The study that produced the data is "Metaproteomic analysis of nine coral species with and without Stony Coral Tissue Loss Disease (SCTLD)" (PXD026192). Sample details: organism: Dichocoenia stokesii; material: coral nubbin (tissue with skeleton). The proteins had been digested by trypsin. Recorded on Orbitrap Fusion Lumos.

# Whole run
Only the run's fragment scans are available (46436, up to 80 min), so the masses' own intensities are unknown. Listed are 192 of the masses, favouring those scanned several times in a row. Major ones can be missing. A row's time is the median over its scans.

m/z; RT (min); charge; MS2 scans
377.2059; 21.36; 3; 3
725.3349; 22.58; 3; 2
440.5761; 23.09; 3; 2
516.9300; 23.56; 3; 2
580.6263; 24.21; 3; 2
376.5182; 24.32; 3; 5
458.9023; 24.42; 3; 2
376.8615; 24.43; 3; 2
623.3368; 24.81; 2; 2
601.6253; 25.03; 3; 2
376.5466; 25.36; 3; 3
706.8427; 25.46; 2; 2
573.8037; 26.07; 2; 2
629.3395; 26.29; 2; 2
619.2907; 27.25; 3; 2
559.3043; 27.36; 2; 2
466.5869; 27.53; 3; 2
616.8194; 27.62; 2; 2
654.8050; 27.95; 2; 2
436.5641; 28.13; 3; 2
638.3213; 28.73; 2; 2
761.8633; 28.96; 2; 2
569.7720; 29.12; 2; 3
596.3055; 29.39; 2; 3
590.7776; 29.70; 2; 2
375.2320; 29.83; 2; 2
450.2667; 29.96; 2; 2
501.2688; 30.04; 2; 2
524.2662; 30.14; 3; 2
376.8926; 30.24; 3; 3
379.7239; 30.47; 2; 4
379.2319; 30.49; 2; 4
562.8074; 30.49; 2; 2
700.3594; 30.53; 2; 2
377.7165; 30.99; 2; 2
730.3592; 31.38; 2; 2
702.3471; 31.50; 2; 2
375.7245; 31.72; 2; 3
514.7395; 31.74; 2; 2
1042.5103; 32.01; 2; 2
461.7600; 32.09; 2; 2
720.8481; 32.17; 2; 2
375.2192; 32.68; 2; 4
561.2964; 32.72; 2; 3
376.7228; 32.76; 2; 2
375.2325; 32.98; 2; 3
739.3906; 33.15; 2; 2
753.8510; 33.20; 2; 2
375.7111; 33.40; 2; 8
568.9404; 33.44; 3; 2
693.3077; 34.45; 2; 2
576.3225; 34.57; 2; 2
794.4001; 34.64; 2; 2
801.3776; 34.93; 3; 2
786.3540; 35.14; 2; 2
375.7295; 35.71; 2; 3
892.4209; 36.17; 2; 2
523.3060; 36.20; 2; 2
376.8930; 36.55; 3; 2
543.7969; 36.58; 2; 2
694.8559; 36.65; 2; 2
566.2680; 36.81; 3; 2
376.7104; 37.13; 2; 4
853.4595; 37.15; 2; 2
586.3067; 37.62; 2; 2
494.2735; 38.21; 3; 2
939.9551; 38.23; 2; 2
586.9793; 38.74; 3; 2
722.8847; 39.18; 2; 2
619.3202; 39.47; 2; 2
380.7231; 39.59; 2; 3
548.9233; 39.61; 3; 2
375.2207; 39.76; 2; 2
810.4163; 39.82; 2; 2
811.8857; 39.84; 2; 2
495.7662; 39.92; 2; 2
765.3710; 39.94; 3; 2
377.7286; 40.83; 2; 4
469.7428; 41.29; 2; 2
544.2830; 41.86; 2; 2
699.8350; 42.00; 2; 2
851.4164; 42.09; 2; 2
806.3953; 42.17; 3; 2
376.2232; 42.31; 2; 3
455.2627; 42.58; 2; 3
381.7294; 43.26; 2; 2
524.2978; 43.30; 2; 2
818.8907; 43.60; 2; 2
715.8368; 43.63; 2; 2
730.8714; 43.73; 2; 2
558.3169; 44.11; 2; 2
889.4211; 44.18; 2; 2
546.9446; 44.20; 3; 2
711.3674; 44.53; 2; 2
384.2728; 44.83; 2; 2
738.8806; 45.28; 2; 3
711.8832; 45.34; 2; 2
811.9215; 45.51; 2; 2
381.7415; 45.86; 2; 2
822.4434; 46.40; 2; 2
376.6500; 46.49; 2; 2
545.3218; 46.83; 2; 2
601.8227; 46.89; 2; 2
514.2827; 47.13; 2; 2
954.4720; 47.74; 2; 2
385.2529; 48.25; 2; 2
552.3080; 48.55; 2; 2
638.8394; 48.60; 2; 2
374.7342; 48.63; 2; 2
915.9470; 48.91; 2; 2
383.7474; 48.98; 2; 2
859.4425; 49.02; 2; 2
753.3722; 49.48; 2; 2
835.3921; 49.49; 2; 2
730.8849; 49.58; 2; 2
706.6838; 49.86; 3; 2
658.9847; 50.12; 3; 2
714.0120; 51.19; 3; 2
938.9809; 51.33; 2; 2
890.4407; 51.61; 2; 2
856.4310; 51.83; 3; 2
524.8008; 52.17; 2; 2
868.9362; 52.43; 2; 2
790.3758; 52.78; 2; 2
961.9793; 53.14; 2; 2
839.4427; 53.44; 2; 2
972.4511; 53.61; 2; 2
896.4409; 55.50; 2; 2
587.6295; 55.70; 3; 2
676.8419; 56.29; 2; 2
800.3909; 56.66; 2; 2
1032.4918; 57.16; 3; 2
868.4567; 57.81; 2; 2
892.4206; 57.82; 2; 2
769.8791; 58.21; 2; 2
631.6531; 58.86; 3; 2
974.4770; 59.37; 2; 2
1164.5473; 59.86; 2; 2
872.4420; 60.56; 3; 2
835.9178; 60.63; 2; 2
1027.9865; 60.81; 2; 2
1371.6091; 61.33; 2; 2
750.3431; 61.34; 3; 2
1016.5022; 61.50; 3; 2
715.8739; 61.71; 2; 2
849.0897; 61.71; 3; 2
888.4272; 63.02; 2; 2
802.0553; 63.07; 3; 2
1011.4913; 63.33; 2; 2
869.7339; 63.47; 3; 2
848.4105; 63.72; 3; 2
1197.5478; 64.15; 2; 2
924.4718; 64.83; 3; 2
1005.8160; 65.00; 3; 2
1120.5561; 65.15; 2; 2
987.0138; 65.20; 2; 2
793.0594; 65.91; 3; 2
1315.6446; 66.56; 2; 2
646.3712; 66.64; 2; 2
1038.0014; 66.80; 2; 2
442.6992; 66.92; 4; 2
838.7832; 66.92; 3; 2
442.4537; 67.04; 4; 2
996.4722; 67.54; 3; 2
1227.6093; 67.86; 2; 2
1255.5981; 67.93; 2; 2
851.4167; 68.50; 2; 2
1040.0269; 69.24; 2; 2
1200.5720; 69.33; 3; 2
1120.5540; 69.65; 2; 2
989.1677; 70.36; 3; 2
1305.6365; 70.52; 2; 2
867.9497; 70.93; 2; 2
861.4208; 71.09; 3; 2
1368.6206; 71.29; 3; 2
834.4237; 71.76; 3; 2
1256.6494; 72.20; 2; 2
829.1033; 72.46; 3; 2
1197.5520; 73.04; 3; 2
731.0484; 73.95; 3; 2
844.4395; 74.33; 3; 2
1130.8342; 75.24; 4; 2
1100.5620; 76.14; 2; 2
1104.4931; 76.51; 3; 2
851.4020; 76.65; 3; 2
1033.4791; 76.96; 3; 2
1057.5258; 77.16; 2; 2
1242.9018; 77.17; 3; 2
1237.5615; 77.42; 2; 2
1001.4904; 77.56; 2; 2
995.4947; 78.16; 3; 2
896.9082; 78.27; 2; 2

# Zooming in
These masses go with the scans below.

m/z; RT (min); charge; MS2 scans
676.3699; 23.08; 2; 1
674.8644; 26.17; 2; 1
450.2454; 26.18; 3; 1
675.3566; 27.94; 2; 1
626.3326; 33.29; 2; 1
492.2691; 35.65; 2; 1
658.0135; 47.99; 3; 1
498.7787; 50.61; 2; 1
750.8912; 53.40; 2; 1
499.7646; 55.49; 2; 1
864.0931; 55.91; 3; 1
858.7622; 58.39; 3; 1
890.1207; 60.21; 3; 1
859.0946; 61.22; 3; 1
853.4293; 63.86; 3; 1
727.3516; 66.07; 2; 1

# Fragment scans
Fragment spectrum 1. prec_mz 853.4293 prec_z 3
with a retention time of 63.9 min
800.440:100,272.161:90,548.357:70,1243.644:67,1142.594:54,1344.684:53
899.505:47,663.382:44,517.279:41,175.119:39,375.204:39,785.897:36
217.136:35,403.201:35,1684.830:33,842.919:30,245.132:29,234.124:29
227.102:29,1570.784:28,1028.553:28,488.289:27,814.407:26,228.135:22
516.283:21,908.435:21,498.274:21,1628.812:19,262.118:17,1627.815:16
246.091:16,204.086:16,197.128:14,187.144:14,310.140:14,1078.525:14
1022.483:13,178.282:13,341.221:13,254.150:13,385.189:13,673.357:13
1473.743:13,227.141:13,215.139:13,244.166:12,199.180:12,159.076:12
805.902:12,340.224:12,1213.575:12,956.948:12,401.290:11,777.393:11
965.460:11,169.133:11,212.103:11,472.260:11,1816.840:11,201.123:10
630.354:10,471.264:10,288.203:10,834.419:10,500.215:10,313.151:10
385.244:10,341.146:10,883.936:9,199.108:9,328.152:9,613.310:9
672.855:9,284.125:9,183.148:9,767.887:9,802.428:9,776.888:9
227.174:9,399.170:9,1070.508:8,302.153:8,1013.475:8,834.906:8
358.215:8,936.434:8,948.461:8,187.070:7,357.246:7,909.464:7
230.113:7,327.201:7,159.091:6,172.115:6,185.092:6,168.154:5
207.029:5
Peak labels: 175.119 y1 +R; 288.203 y2 +L; 401.290 y3 +L; 548.357 y4 +F; 663.382 y5 +D; 800.440 y6 +H; 899.505 y7 +V; 1028.553 y8 +E; 1142.594 y9 +N; 1243.644 y10 +T; 1344.684 y11 +T; 672.855 y11++; 1473.743 y12 +E; 1570.784 y13 +P; 785.897 y13++; 1627.815 y14 +G; 814.407 y14++; 1684.830 y15 +G; 842.919 y15++; 908.435 y16++ +M; 965.460 y17++ +N; 159.076 b2 +TG; 272.161 b3 +I; 403.201 b4 +M; 516.283 b5 +L; 948.461 b18++; 776.888 y13-H2O++; 805.902 y14-NH3++; 956.948 y17-NH3++; 254.150 b3-H2O; 385.189 b4-H2O; 498.274 b5-H2O; 244.166 a3; 375.204 a4; 488.289 a5; 199.108 PE-CO internal; 199.180 LL-CO internal; 212.103 GGP internal; 217.136 IM-CO internal; 227.102 PE internal; 227.174 LL internal; 228.135 LN internal; 245.132 IM internal; 246.091 NM internal; 284.125 GPE internal; 302.153 GIM internal; 310.140 PET-H2O internal; 328.152 PET internal; 341.146 GGPE internal; 341.221 LLN internal; 358.215 IML internal; 472.260 MLLN internal; 673.357 y11++ isotope; 777.393 y13-H2O++ isotope; 1628.812 y14 isotope
Possible identities:
#1 TGIMLLNMGGPETTNEVHDFLLR [near certain]

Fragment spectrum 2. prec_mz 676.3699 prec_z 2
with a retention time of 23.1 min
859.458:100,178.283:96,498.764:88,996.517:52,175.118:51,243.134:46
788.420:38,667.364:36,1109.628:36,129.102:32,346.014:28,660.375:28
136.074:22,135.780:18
Peak labels: 175.118 y1 +R; 660.375 y5; 788.420 y6 +Q; 859.458 y7 +A; 996.517 y8 +H; 498.764 y8++; 1109.628 y9 +L; 243.134 b2 +EL; 667.364 precursor-H2O++
Possible identities:
#1 ELLHAQEEVKR [near certain]

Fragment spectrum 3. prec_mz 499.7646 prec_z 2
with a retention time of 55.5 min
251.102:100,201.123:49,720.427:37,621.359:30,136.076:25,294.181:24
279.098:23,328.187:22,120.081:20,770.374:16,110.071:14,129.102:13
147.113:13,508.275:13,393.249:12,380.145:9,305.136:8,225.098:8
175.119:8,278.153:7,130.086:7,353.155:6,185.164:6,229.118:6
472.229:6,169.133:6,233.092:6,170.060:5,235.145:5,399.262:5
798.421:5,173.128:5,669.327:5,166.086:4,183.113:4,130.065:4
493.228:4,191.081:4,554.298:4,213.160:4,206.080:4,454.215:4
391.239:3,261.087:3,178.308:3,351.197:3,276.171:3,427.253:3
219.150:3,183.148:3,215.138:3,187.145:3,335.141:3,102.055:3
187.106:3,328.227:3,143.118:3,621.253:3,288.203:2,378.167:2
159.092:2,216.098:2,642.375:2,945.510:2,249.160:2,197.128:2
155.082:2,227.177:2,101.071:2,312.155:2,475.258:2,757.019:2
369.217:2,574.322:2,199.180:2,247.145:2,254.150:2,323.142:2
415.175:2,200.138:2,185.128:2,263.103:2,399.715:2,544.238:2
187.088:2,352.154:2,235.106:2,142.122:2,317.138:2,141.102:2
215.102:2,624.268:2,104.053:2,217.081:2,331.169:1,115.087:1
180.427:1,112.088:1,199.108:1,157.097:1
Peak labels: 147.113 y1 +K; 294.181 y2 +F; 393.249 y3 +V; 508.275 y4 +D; 621.359 y5 +L; 720.427 y6 +V; 279.098 b2 +DY; 378.167 b3 +V; 129.102 y1-H2O; 130.086 y1-NH3; 276.171 y2-H2O; 261.087 b2-H2O; 251.102 a2; 185.164 VL-CO internal; 187.106 DV-CO internal; 201.123 LD-CO internal; 213.160 VL internal; 215.102 DV internal; 219.150 VF-CO internal; 229.118 LD internal; 247.145 VF internal; 328.187 VLD internal; 427.253 VLDV internal; 475.258 LDVF internal; 120.081 imm. F; 136.076 imm. Y
Possible identities:
#1 DYVLDVFK [near certain]

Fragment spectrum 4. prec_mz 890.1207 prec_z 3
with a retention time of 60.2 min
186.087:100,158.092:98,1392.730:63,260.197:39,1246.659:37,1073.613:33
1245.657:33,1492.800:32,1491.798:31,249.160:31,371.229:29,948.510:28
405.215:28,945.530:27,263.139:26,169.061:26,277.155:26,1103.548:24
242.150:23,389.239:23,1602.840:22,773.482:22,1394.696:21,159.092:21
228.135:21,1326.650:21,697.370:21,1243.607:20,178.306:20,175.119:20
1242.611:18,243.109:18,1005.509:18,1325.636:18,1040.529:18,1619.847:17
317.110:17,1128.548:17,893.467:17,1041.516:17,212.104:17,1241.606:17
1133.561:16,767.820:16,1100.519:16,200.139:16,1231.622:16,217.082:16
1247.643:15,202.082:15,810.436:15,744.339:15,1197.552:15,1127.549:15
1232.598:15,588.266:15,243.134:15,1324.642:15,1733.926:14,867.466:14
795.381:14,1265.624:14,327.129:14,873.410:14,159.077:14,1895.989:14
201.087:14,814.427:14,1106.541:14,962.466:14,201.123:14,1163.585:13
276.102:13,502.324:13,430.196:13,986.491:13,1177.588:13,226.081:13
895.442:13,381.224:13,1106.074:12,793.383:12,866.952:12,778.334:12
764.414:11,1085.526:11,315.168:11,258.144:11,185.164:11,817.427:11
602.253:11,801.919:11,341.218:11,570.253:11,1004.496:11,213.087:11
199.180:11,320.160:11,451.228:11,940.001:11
Peak labels: -
Possible identities: no peptide assigned

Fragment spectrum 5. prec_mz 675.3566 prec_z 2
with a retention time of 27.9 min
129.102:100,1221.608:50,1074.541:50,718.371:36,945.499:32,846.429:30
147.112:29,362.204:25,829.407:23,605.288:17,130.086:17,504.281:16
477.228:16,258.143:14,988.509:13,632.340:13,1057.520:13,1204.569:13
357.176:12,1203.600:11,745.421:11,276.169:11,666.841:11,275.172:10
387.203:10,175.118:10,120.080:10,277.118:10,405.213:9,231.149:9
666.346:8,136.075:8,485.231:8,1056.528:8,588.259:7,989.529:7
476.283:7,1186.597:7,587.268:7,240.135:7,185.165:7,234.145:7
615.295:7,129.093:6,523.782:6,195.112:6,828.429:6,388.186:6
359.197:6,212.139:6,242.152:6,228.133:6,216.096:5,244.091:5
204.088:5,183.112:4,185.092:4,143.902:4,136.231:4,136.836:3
Peak labels: 147.112 y1 +K; 275.172 y2 +Q; 362.204 y3 +S; 477.228 y4 +N(+0.98); 605.288 y5 +Q; 718.371 y6 +L; 846.429 y7 +Q; 945.499 y8 +V; 1074.541 y9 +E; 1221.608 y10 +F; 276.169 b2 +KF; 405.213 b3 +E; 504.281 b4 +V; 632.340 b5 +Q; 745.421 b6 +L; 988.509 b8 +QN(+0.98); 1203.600 b10 +SQ; 129.102 y1-H2O; 130.086 y1-NH3; 258.143 y2-NH3; 588.259 y5-NH3; 829.407 y7-NH3; 1056.528 y9-H2O; 387.203 b3-H2O; 388.186 b3-NH3; 1057.520 b9-H2O; 476.283 a4; 666.346 precursor-H2O++; 666.841 precursor-NH3++; 216.096 SQ internal; 228.133 VQ internal; 242.152 QL internal; 244.091 QN(+0.98) internal; 277.118 FE internal; 357.176 EVQ internal; 485.231 QLQN(+0.98) internal; 120.080 imm. F
Possible identities:
#1 KFEVQLQN(+0.98)SQK [near certain]

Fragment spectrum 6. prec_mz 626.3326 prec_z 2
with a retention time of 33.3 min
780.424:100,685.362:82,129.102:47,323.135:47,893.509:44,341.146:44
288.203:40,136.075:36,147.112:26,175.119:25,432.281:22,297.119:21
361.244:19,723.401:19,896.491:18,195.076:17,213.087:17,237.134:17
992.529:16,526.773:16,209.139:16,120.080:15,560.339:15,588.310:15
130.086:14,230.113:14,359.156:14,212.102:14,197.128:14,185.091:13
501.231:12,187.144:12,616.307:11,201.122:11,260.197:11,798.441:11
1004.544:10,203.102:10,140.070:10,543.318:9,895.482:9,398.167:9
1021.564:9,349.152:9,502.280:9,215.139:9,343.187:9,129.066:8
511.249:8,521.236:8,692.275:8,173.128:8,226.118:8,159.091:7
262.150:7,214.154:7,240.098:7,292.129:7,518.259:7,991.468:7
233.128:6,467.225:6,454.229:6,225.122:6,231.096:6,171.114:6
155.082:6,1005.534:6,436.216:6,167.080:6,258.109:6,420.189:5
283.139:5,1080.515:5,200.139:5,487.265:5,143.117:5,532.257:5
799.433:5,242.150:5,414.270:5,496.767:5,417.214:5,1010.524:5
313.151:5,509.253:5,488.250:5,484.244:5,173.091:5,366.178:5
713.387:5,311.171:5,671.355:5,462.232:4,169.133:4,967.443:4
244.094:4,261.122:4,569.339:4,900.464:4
Peak labels: 147.112 y1 +K; 260.197 y2 +L; 361.244 y3 +T; 432.281 y4 +A; 560.339 y5 +Q; 723.401 y6 +Y; 780.424 y7 +G; 893.509 y8 +L; 1021.564 y9 +Q; 231.096 b2 +ET; 359.156 b3 +Q; 129.102 y1-H2O; 130.086 y1-NH3; 414.270 y4-H2O; 543.318 y5-NH3; 1004.544 y9-NH3; 502.280 y9-H2O++; 213.087 b2-H2O; 341.146 b3-H2O; 454.229 b4-H2O; 511.249 b5-H2O; 203.102 a2; 349.152 GYQ internal; 420.189 GYQA internal; 462.232 QLGY internal; 136.075 imm. Y
Possible identities:
#1 ETQLGYQATLK [near certain]

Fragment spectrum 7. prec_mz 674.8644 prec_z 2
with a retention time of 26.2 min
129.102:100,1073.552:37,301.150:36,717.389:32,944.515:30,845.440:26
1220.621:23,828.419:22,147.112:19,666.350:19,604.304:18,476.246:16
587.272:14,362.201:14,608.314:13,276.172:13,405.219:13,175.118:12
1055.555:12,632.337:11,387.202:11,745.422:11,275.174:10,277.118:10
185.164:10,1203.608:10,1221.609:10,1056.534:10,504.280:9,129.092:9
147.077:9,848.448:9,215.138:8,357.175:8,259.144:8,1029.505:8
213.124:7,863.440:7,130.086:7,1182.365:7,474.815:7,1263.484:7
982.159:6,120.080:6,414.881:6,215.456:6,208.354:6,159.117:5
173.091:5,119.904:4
Against scan 5, this peptide measures about 0.98 Da lighter. Recurring here: scan 5's b2, b3, b4, b5, b6, y1, y2 and y3. Shifted by that mass: that scan's y4 to 476.246, y5 to 604.304, y6 to 717.389, y7 to 845.440, y8 to 944.515.
Peak labels: 147.112 y1 +K; 275.174 y2 +Q; 362.201 y3 +S; 476.246 y4 +N; 604.304 y5 +Q; 717.389 y6 +L; 845.440 y7 +Q; 944.515 y8 +V; 1073.552 y9 +E; 1220.621 y10 +F; 276.172 b2 +KF; 405.219 b3 +E; 504.280 b4 +V; 632.337 b5 +Q; 745.422 b6 +L; 129.102 y1-H2O; 130.086 y1-NH3; 587.272 y5-NH3; 828.419 y7-NH3; 1055.555 y9-H2O; 1203.608 y10-NH3; 259.144 b2-NH3; 387.202 b3-H2O; 1056.534 b9-H2O; 666.350 precursor-NH3++; 277.118 FE internal; 357.175 EVQ internal; 120.080 imm. F
Possible identities:
#1 KFEVQLQNSQK [near certain]

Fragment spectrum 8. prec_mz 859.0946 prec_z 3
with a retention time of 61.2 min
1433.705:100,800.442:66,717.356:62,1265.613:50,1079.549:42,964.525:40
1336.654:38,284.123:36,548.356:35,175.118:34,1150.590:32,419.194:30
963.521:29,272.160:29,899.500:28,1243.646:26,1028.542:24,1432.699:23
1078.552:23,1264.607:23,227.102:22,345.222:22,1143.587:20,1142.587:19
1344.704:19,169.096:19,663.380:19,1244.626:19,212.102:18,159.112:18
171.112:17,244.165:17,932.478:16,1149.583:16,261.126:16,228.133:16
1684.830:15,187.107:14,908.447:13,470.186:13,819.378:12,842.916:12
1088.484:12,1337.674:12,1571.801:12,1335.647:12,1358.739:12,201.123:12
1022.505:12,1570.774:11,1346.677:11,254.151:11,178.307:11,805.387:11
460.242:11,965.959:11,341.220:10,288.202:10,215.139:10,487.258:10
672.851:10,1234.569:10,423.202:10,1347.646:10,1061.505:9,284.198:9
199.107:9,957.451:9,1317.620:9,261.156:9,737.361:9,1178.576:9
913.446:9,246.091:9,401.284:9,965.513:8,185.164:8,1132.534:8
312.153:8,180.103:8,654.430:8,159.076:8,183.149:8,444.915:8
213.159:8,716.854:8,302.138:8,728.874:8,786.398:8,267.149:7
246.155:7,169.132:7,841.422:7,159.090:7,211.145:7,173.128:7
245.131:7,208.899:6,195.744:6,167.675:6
Peak labels: 175.118 y1 +R; 288.202 y2 +L; 401.284 y3 +L; 548.356 y4 +F; 663.380 y5 +D; 800.442 y6 +H; 899.500 y7 +V; 1028.542 y8 +E; 1142.587 y9 +N; 1243.646 y10 +T; 1344.704 y11 +T; 672.851 y11++; 737.361 y12++ +E; 1570.774 y13 +P; 1684.830 y15 +GG; 842.916 y15++; 908.447 y16++ +M; 1078.552 y19++ +LLN; 159.076 b2 +TG; 272.160 b3 +I; 419.194 b4 +M(+15.99); 1432.699 b14; 805.387 y14-H2O++; 254.151 b3-H2O; 244.165 a3; 212.102 GGP internal; 246.091 MGG internal; 284.123 GPE internal; 341.220 LLN internal; 1143.587 y9 isotope; 1433.705 b14 isotope
Possible identities:
#1 TGIM(+15.99)LLNMGGPETTNEVHDFLLR with an M+1 precursor [very likely]
#2 TGIM(+15.99)LLN(+0.98)MGGPETTNEVHDFLLR [long shot]
The extra dalton could be deamidation or an isotope peak.

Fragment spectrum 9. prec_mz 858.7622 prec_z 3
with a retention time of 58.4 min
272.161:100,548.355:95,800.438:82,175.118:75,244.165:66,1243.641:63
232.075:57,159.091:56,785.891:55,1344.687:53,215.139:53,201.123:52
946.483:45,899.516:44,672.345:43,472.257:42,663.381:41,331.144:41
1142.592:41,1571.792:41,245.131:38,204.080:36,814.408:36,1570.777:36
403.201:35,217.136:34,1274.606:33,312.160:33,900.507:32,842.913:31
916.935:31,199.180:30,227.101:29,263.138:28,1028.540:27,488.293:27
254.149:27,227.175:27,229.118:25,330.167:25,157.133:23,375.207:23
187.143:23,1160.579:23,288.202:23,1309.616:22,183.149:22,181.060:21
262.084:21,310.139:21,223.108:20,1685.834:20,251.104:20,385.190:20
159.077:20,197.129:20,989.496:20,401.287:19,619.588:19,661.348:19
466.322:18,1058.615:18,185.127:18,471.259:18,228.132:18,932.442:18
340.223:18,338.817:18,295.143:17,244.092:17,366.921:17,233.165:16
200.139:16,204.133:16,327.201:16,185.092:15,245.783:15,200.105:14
Against scan 1, this peptide measures about 16.00 Da heavier. Shared peaks include that scan's y8, y9, y10, y11, y13, y13++, y14++ and y15++.
Peak labels: 175.118 y1 +R; 288.202 y2 +L; 401.287 y3 +L; 548.355 y4 +F; 663.381 y5 +D; 800.438 y6 +H; 899.516 y7 +V; 1028.540 y8 +E; 1142.592 y9 +N; 1243.641 y10 +T; 1344.687 y11 +T; 1570.777 y13 +PE; 785.891 y13++; 814.408 y14++ +G; 842.913 y15++ +G; 159.077 b2 +TG; 272.161 b3 +I; 403.201 b4 +M; 254.149 b3-H2O; 385.190 b4-H2O; 244.165 a3; 375.207 a4; 262.084 M(+15.99)GG internal; 472.257 MLLN internal; 1571.792 y13 isotope
Possible identities:
#1 TGIMLLNM(+15.99)GGPETTNEVHDFLLR [near certain]

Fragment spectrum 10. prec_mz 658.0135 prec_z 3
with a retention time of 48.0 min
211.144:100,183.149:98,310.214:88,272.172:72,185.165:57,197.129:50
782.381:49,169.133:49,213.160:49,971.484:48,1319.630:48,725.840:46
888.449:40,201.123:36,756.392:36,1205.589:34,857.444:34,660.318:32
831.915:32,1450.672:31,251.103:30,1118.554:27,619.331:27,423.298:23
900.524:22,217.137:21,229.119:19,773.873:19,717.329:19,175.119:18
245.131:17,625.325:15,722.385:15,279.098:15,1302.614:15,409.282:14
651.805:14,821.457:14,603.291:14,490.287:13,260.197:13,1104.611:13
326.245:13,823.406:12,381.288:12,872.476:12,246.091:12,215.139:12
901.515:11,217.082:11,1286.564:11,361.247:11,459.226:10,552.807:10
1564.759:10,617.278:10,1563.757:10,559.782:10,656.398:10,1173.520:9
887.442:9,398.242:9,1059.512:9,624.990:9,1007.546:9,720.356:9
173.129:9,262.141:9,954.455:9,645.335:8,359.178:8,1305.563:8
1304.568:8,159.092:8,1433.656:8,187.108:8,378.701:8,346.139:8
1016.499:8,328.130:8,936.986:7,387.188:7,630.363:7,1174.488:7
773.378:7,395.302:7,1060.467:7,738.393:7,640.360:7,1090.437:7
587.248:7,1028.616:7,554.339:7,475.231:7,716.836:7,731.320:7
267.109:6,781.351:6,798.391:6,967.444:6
Peak labels: -
Possible identities: unassigned

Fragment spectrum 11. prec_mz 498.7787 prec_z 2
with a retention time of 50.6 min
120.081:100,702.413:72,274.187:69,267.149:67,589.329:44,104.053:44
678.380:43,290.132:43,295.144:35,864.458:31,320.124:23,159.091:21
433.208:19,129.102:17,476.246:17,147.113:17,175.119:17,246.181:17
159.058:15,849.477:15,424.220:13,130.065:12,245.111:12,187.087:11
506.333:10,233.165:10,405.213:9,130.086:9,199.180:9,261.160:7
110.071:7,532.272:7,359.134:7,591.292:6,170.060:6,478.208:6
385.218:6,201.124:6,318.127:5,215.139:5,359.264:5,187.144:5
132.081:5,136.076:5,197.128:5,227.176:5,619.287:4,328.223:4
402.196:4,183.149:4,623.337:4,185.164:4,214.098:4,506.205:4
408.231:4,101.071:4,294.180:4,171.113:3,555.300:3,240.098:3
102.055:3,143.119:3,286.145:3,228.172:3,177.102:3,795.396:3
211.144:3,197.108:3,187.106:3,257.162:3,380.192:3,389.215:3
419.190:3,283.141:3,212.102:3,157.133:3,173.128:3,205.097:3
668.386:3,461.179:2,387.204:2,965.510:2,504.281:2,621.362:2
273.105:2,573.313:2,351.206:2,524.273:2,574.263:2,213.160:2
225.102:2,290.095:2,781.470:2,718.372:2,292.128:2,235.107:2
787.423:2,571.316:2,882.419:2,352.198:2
Peak labels: 175.119 y1 +R; 274.187 y2 +V; 389.215 y3 +D; 476.246 y4 +S; 589.329 y5 +L; 702.413 y6 +I; 849.477 y7 +F; 295.144 b2 +FF; 408.231 b3 +I; 257.162 y2-NH3; 571.316 y5-H2O; 267.149 a2; 173.128 LS-CO internal; 199.180 IL-CO internal; 201.124 LS internal; 227.176 IL internal; 233.165 FI-CO internal; 261.160 FI internal; 120.081 imm. F
Possible identities:
#1 FFILSDVR [near certain]

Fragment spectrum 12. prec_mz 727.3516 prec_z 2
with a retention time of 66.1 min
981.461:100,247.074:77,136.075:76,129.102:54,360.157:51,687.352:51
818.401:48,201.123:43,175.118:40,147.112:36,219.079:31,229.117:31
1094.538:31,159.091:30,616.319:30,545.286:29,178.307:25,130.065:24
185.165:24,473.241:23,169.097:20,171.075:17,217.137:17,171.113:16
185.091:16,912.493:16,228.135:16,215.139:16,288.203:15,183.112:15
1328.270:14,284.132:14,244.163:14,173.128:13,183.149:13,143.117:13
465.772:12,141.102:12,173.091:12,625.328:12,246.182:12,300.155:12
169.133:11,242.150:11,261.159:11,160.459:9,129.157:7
Peak labels: 175.118 y1 +R; 545.286 y4 +PWS; 616.319 y5 +A; 687.352 y6 +A; 818.401 y7 +M; 981.461 y8 +Y; 1094.538 y9 +L; 247.074 b2 +DM; 360.157 b3 +L; 473.241 b4 +L; 219.079 a2; 141.102 AP-CO internal; 169.097 AP internal; 136.075 imm. Y; 159.091 imm. W
Possible identities:
#1 DMLLYMAAPWSR [near certain]

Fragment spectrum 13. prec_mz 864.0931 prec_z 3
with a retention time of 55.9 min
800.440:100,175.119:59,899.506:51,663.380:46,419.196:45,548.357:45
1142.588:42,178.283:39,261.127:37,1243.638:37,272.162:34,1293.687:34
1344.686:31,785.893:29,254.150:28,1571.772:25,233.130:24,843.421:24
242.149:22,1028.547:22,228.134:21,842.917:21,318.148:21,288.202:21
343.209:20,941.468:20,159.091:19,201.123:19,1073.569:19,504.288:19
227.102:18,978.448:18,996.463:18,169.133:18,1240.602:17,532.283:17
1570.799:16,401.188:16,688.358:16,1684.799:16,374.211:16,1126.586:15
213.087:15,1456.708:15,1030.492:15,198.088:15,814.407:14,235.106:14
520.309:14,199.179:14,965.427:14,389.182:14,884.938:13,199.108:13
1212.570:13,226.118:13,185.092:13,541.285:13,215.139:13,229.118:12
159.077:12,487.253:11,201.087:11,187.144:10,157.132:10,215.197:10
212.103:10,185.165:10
Relative to scan 9, the neutral mass is about 15.99 Da heavier. Shared peaks include scan 9's y8, y9, y10, y11, y13, y13++, y14++ and y15++. Moved by the same mass: that scan's b4 to 419.196.
Peak labels: 175.119 y1 +R; 288.202 y2 +L; 548.357 y4 +FL; 663.380 y5 +D; 800.440 y6 +H; 899.506 y7 +V; 1028.547 y8 +E; 1142.588 y9 +N; 1243.638 y10 +T; 1344.686 y11 +T; 1570.799 y13 +PE; 785.893 y13++; 814.407 y14++ +G; 1684.799 y15 +G; 842.917 y15++; 159.077 b2 +TG; 272.162 b3 +I; 419.196 b4 +M(+15.99); 532.283 b5 +L; 1456.708 y12-NH3; 254.150 b3-H2O; 401.188 b4-H2O; 504.288 a5; 199.108 PE-CO internal; 201.123 EV-CO internal; 212.103 GGP internal; 227.102 PE internal; 228.134 LN internal; 229.118 EV internal; 233.130 IM(+15.99)-CO internal; 261.127 IM(+15.99) internal; 318.148 GIM(+15.99) internal; 374.211 IM(+15.99)L internal; 843.421 y15++ isotope
Possible identities:
#1 TGIM(+15.99)LLNM(+15.99)GGPETTNEVHDFLLR [near certain]

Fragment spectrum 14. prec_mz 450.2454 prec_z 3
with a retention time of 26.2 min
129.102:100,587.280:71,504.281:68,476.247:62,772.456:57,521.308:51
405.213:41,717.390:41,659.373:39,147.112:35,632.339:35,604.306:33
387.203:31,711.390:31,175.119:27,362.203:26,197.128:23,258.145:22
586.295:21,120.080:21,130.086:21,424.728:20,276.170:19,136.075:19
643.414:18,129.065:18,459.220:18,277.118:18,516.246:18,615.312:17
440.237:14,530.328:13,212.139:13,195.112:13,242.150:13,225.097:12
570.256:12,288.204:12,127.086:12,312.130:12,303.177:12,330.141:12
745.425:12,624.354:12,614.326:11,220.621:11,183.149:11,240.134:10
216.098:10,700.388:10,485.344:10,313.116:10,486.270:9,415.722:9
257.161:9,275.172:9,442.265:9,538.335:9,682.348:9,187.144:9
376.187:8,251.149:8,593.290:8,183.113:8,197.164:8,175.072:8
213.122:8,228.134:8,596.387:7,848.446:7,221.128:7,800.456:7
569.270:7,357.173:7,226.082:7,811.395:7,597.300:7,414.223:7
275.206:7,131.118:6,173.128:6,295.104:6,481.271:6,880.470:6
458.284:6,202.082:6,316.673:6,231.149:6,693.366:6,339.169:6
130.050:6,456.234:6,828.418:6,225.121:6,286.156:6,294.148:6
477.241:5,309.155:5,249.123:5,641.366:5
Same neutral mass as scan 7, in a different charge state and at about the same time. Shared peaks include that scan's b5, b6, y1, y2, y3, y4, y5 and y6.
Peak labels: 147.112 y1 +K; 275.172 y2 +Q; 362.203 y3 +S; 476.247 y4 +N; 604.306 y5 +Q; 717.390 y6 +L; 276.170 b2 +KF; 405.213 b3 +E; 504.281 b4 +V; 632.339 b5 +Q; 316.673 b5++; 745.425 b6 +L; 129.102 y1-H2O; 130.086 y1-NH3; 257.161 y2-H2O; 258.145 y2-NH3; 459.220 y4-NH3; 586.295 y5-H2O; 587.280 y5-NH3; 828.418 y7-NH3; 414.223 y7-H2O++; 387.203 b3-H2O; 486.270 b4-H2O; 614.326 b5-H2O; 615.312 b5-NH3; 202.082 NS internal; 216.098 SQ internal; 228.134 VQ internal; 242.150 QL internal; 249.123 FE-CO internal; 277.118 FE internal; 312.130 QNS-H2O internal; 330.141 QNS internal; 376.187 FEV internal; 120.080 imm. F
Possible identities:
#1 KFEVQLQNSQK [near certain]
Likely interfering peptide: AGM(+15.99)LLHSALHGAR [z=3] - 129.065 b2; 175.119 y1; 303.177 y3; 440.237 y4; 624.354 y6; 711.390 y7; 848.446 y8

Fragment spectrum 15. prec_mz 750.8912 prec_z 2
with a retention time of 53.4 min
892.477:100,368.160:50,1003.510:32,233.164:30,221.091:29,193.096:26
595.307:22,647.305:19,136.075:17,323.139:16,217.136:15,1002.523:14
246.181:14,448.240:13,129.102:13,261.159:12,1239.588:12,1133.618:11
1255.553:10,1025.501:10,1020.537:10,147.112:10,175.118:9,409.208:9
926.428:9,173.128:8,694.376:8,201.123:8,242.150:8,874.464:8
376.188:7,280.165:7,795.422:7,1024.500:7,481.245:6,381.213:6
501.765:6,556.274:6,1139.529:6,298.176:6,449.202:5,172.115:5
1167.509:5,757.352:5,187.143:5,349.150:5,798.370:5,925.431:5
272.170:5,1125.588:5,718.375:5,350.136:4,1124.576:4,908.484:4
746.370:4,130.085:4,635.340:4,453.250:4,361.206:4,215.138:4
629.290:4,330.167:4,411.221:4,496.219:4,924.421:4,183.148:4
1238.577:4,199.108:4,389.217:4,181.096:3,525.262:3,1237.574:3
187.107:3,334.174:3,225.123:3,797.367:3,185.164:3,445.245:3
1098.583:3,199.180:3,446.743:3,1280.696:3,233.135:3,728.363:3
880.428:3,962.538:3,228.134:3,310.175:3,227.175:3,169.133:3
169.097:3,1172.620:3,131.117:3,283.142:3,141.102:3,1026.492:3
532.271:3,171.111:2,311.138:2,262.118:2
Peak labels: 147.112 y1 +K; 246.181 y2 +V; 361.206 y3 +D; 448.240 y4 +S; 595.307 y5 +F; 694.376 y6 +V; 795.422 y7 +T; 892.477 y8 +P; 446.743 y8++; 1020.537 y9 +Q; 1133.618 y10 +L; 1280.696 y11 +F; 221.091 b2 +GY; 368.160 b3 +F; 481.245 b4 +L; 129.102 y1-H2O; 130.085 y1-NH3; 874.464 y8-H2O; 1002.523 y9-H2O; 1003.510 y9-NH3; 501.765 y9-H2O++; 1238.577 b11-NH3; 193.096 a2; 453.250 a4; 171.111 PT-CO internal; 173.128 TV-CO internal; 181.096 PT-H2O internal; 199.108 PT internal; 201.123 TV internal; 233.164 FL-CO internal; 242.150 LQ internal; 261.159 FL internal; 280.165 PTV-H2O internal; 283.142 YF-CO internal; 298.176 PTV internal; 311.138 YF internal; 334.174 VFS internal; 350.136 FSD internal; 389.217 FLQ internal; 445.245 PTVF internal; 449.202 VFSD internal; 647.305 PTVFSD internal; 136.075 imm. Y
Possible identities:
#1 GYFLQPTVFSDVK [near certain]

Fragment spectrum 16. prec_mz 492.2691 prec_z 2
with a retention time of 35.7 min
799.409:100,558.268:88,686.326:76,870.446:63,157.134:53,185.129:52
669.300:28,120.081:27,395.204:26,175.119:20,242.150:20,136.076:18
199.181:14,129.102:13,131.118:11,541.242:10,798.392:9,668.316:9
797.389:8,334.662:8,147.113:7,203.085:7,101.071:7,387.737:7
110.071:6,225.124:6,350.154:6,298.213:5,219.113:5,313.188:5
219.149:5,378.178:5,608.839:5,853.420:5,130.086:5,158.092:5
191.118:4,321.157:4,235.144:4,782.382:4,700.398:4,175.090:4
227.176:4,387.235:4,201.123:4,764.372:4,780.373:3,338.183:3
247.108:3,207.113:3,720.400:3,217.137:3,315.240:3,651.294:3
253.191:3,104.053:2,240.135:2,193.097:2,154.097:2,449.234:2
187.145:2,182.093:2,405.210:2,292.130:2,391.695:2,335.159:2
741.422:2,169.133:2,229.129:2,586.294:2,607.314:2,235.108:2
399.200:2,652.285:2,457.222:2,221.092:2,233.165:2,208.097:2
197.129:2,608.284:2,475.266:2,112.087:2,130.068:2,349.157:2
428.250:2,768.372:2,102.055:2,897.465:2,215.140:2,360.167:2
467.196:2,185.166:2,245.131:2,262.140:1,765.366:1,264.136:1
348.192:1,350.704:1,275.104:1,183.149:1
Peak labels: 175.119 y1 +R; 338.183 y2 +Y; 395.204 y3 +G; 558.268 y4 +Y; 686.326 y5 +Q; 799.409 y6 +L; 870.446 y7 +A; 185.129 b2 +LA; 298.213 b3 +L; 158.092 y1-NH3; 321.157 y2-NH3; 378.178 y3-NH3; 541.242 y4-NH3; 669.300 y5-NH3; 782.382 y6-NH3; 391.695 y6-NH3++; 853.420 y7-NH3; 157.134 a2; 193.097 YG-CO internal; 221.092 YG internal; 242.150 LQ internal; 264.136 QY-CO internal; 292.130 QY internal; 313.188 ALQ internal; 405.210 LQY internal; 101.071 imm. Q; 112.087 imm. R-NH3; 136.076 imm. Y
Possible identities:
#1 LALQYGYR [near certain]

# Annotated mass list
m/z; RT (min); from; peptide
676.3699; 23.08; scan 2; ELLHAQEEVKR
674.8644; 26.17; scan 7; KFEVQLQNSQK
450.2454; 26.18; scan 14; KFEVQLQNSQK
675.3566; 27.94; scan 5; KFEVQLQN(+0.98)SQK
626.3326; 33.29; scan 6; ETQLGYQATLK
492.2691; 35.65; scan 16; LALQYGYR
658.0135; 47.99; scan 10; unassigned
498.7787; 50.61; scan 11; FFILSDVR
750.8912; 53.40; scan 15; GYFLQPTVFSDVK
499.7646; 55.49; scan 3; DYVLDVFK
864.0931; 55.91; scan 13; TGIM(+15.99)LLNM(+15.99)GGPETTNEVHDFLLR
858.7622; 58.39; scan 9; TGIMLLNM(+15.99)GGPETTNEVHDFLLR
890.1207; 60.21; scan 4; unassigned
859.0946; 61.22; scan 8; TGIM(+15.99)LLNMGGPETTNEVHDFLLR with an M+1 precursor
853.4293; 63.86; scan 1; TGIMLLNMGGPETTNEVHDFLLR
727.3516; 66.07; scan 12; DMLLYMAAPWSR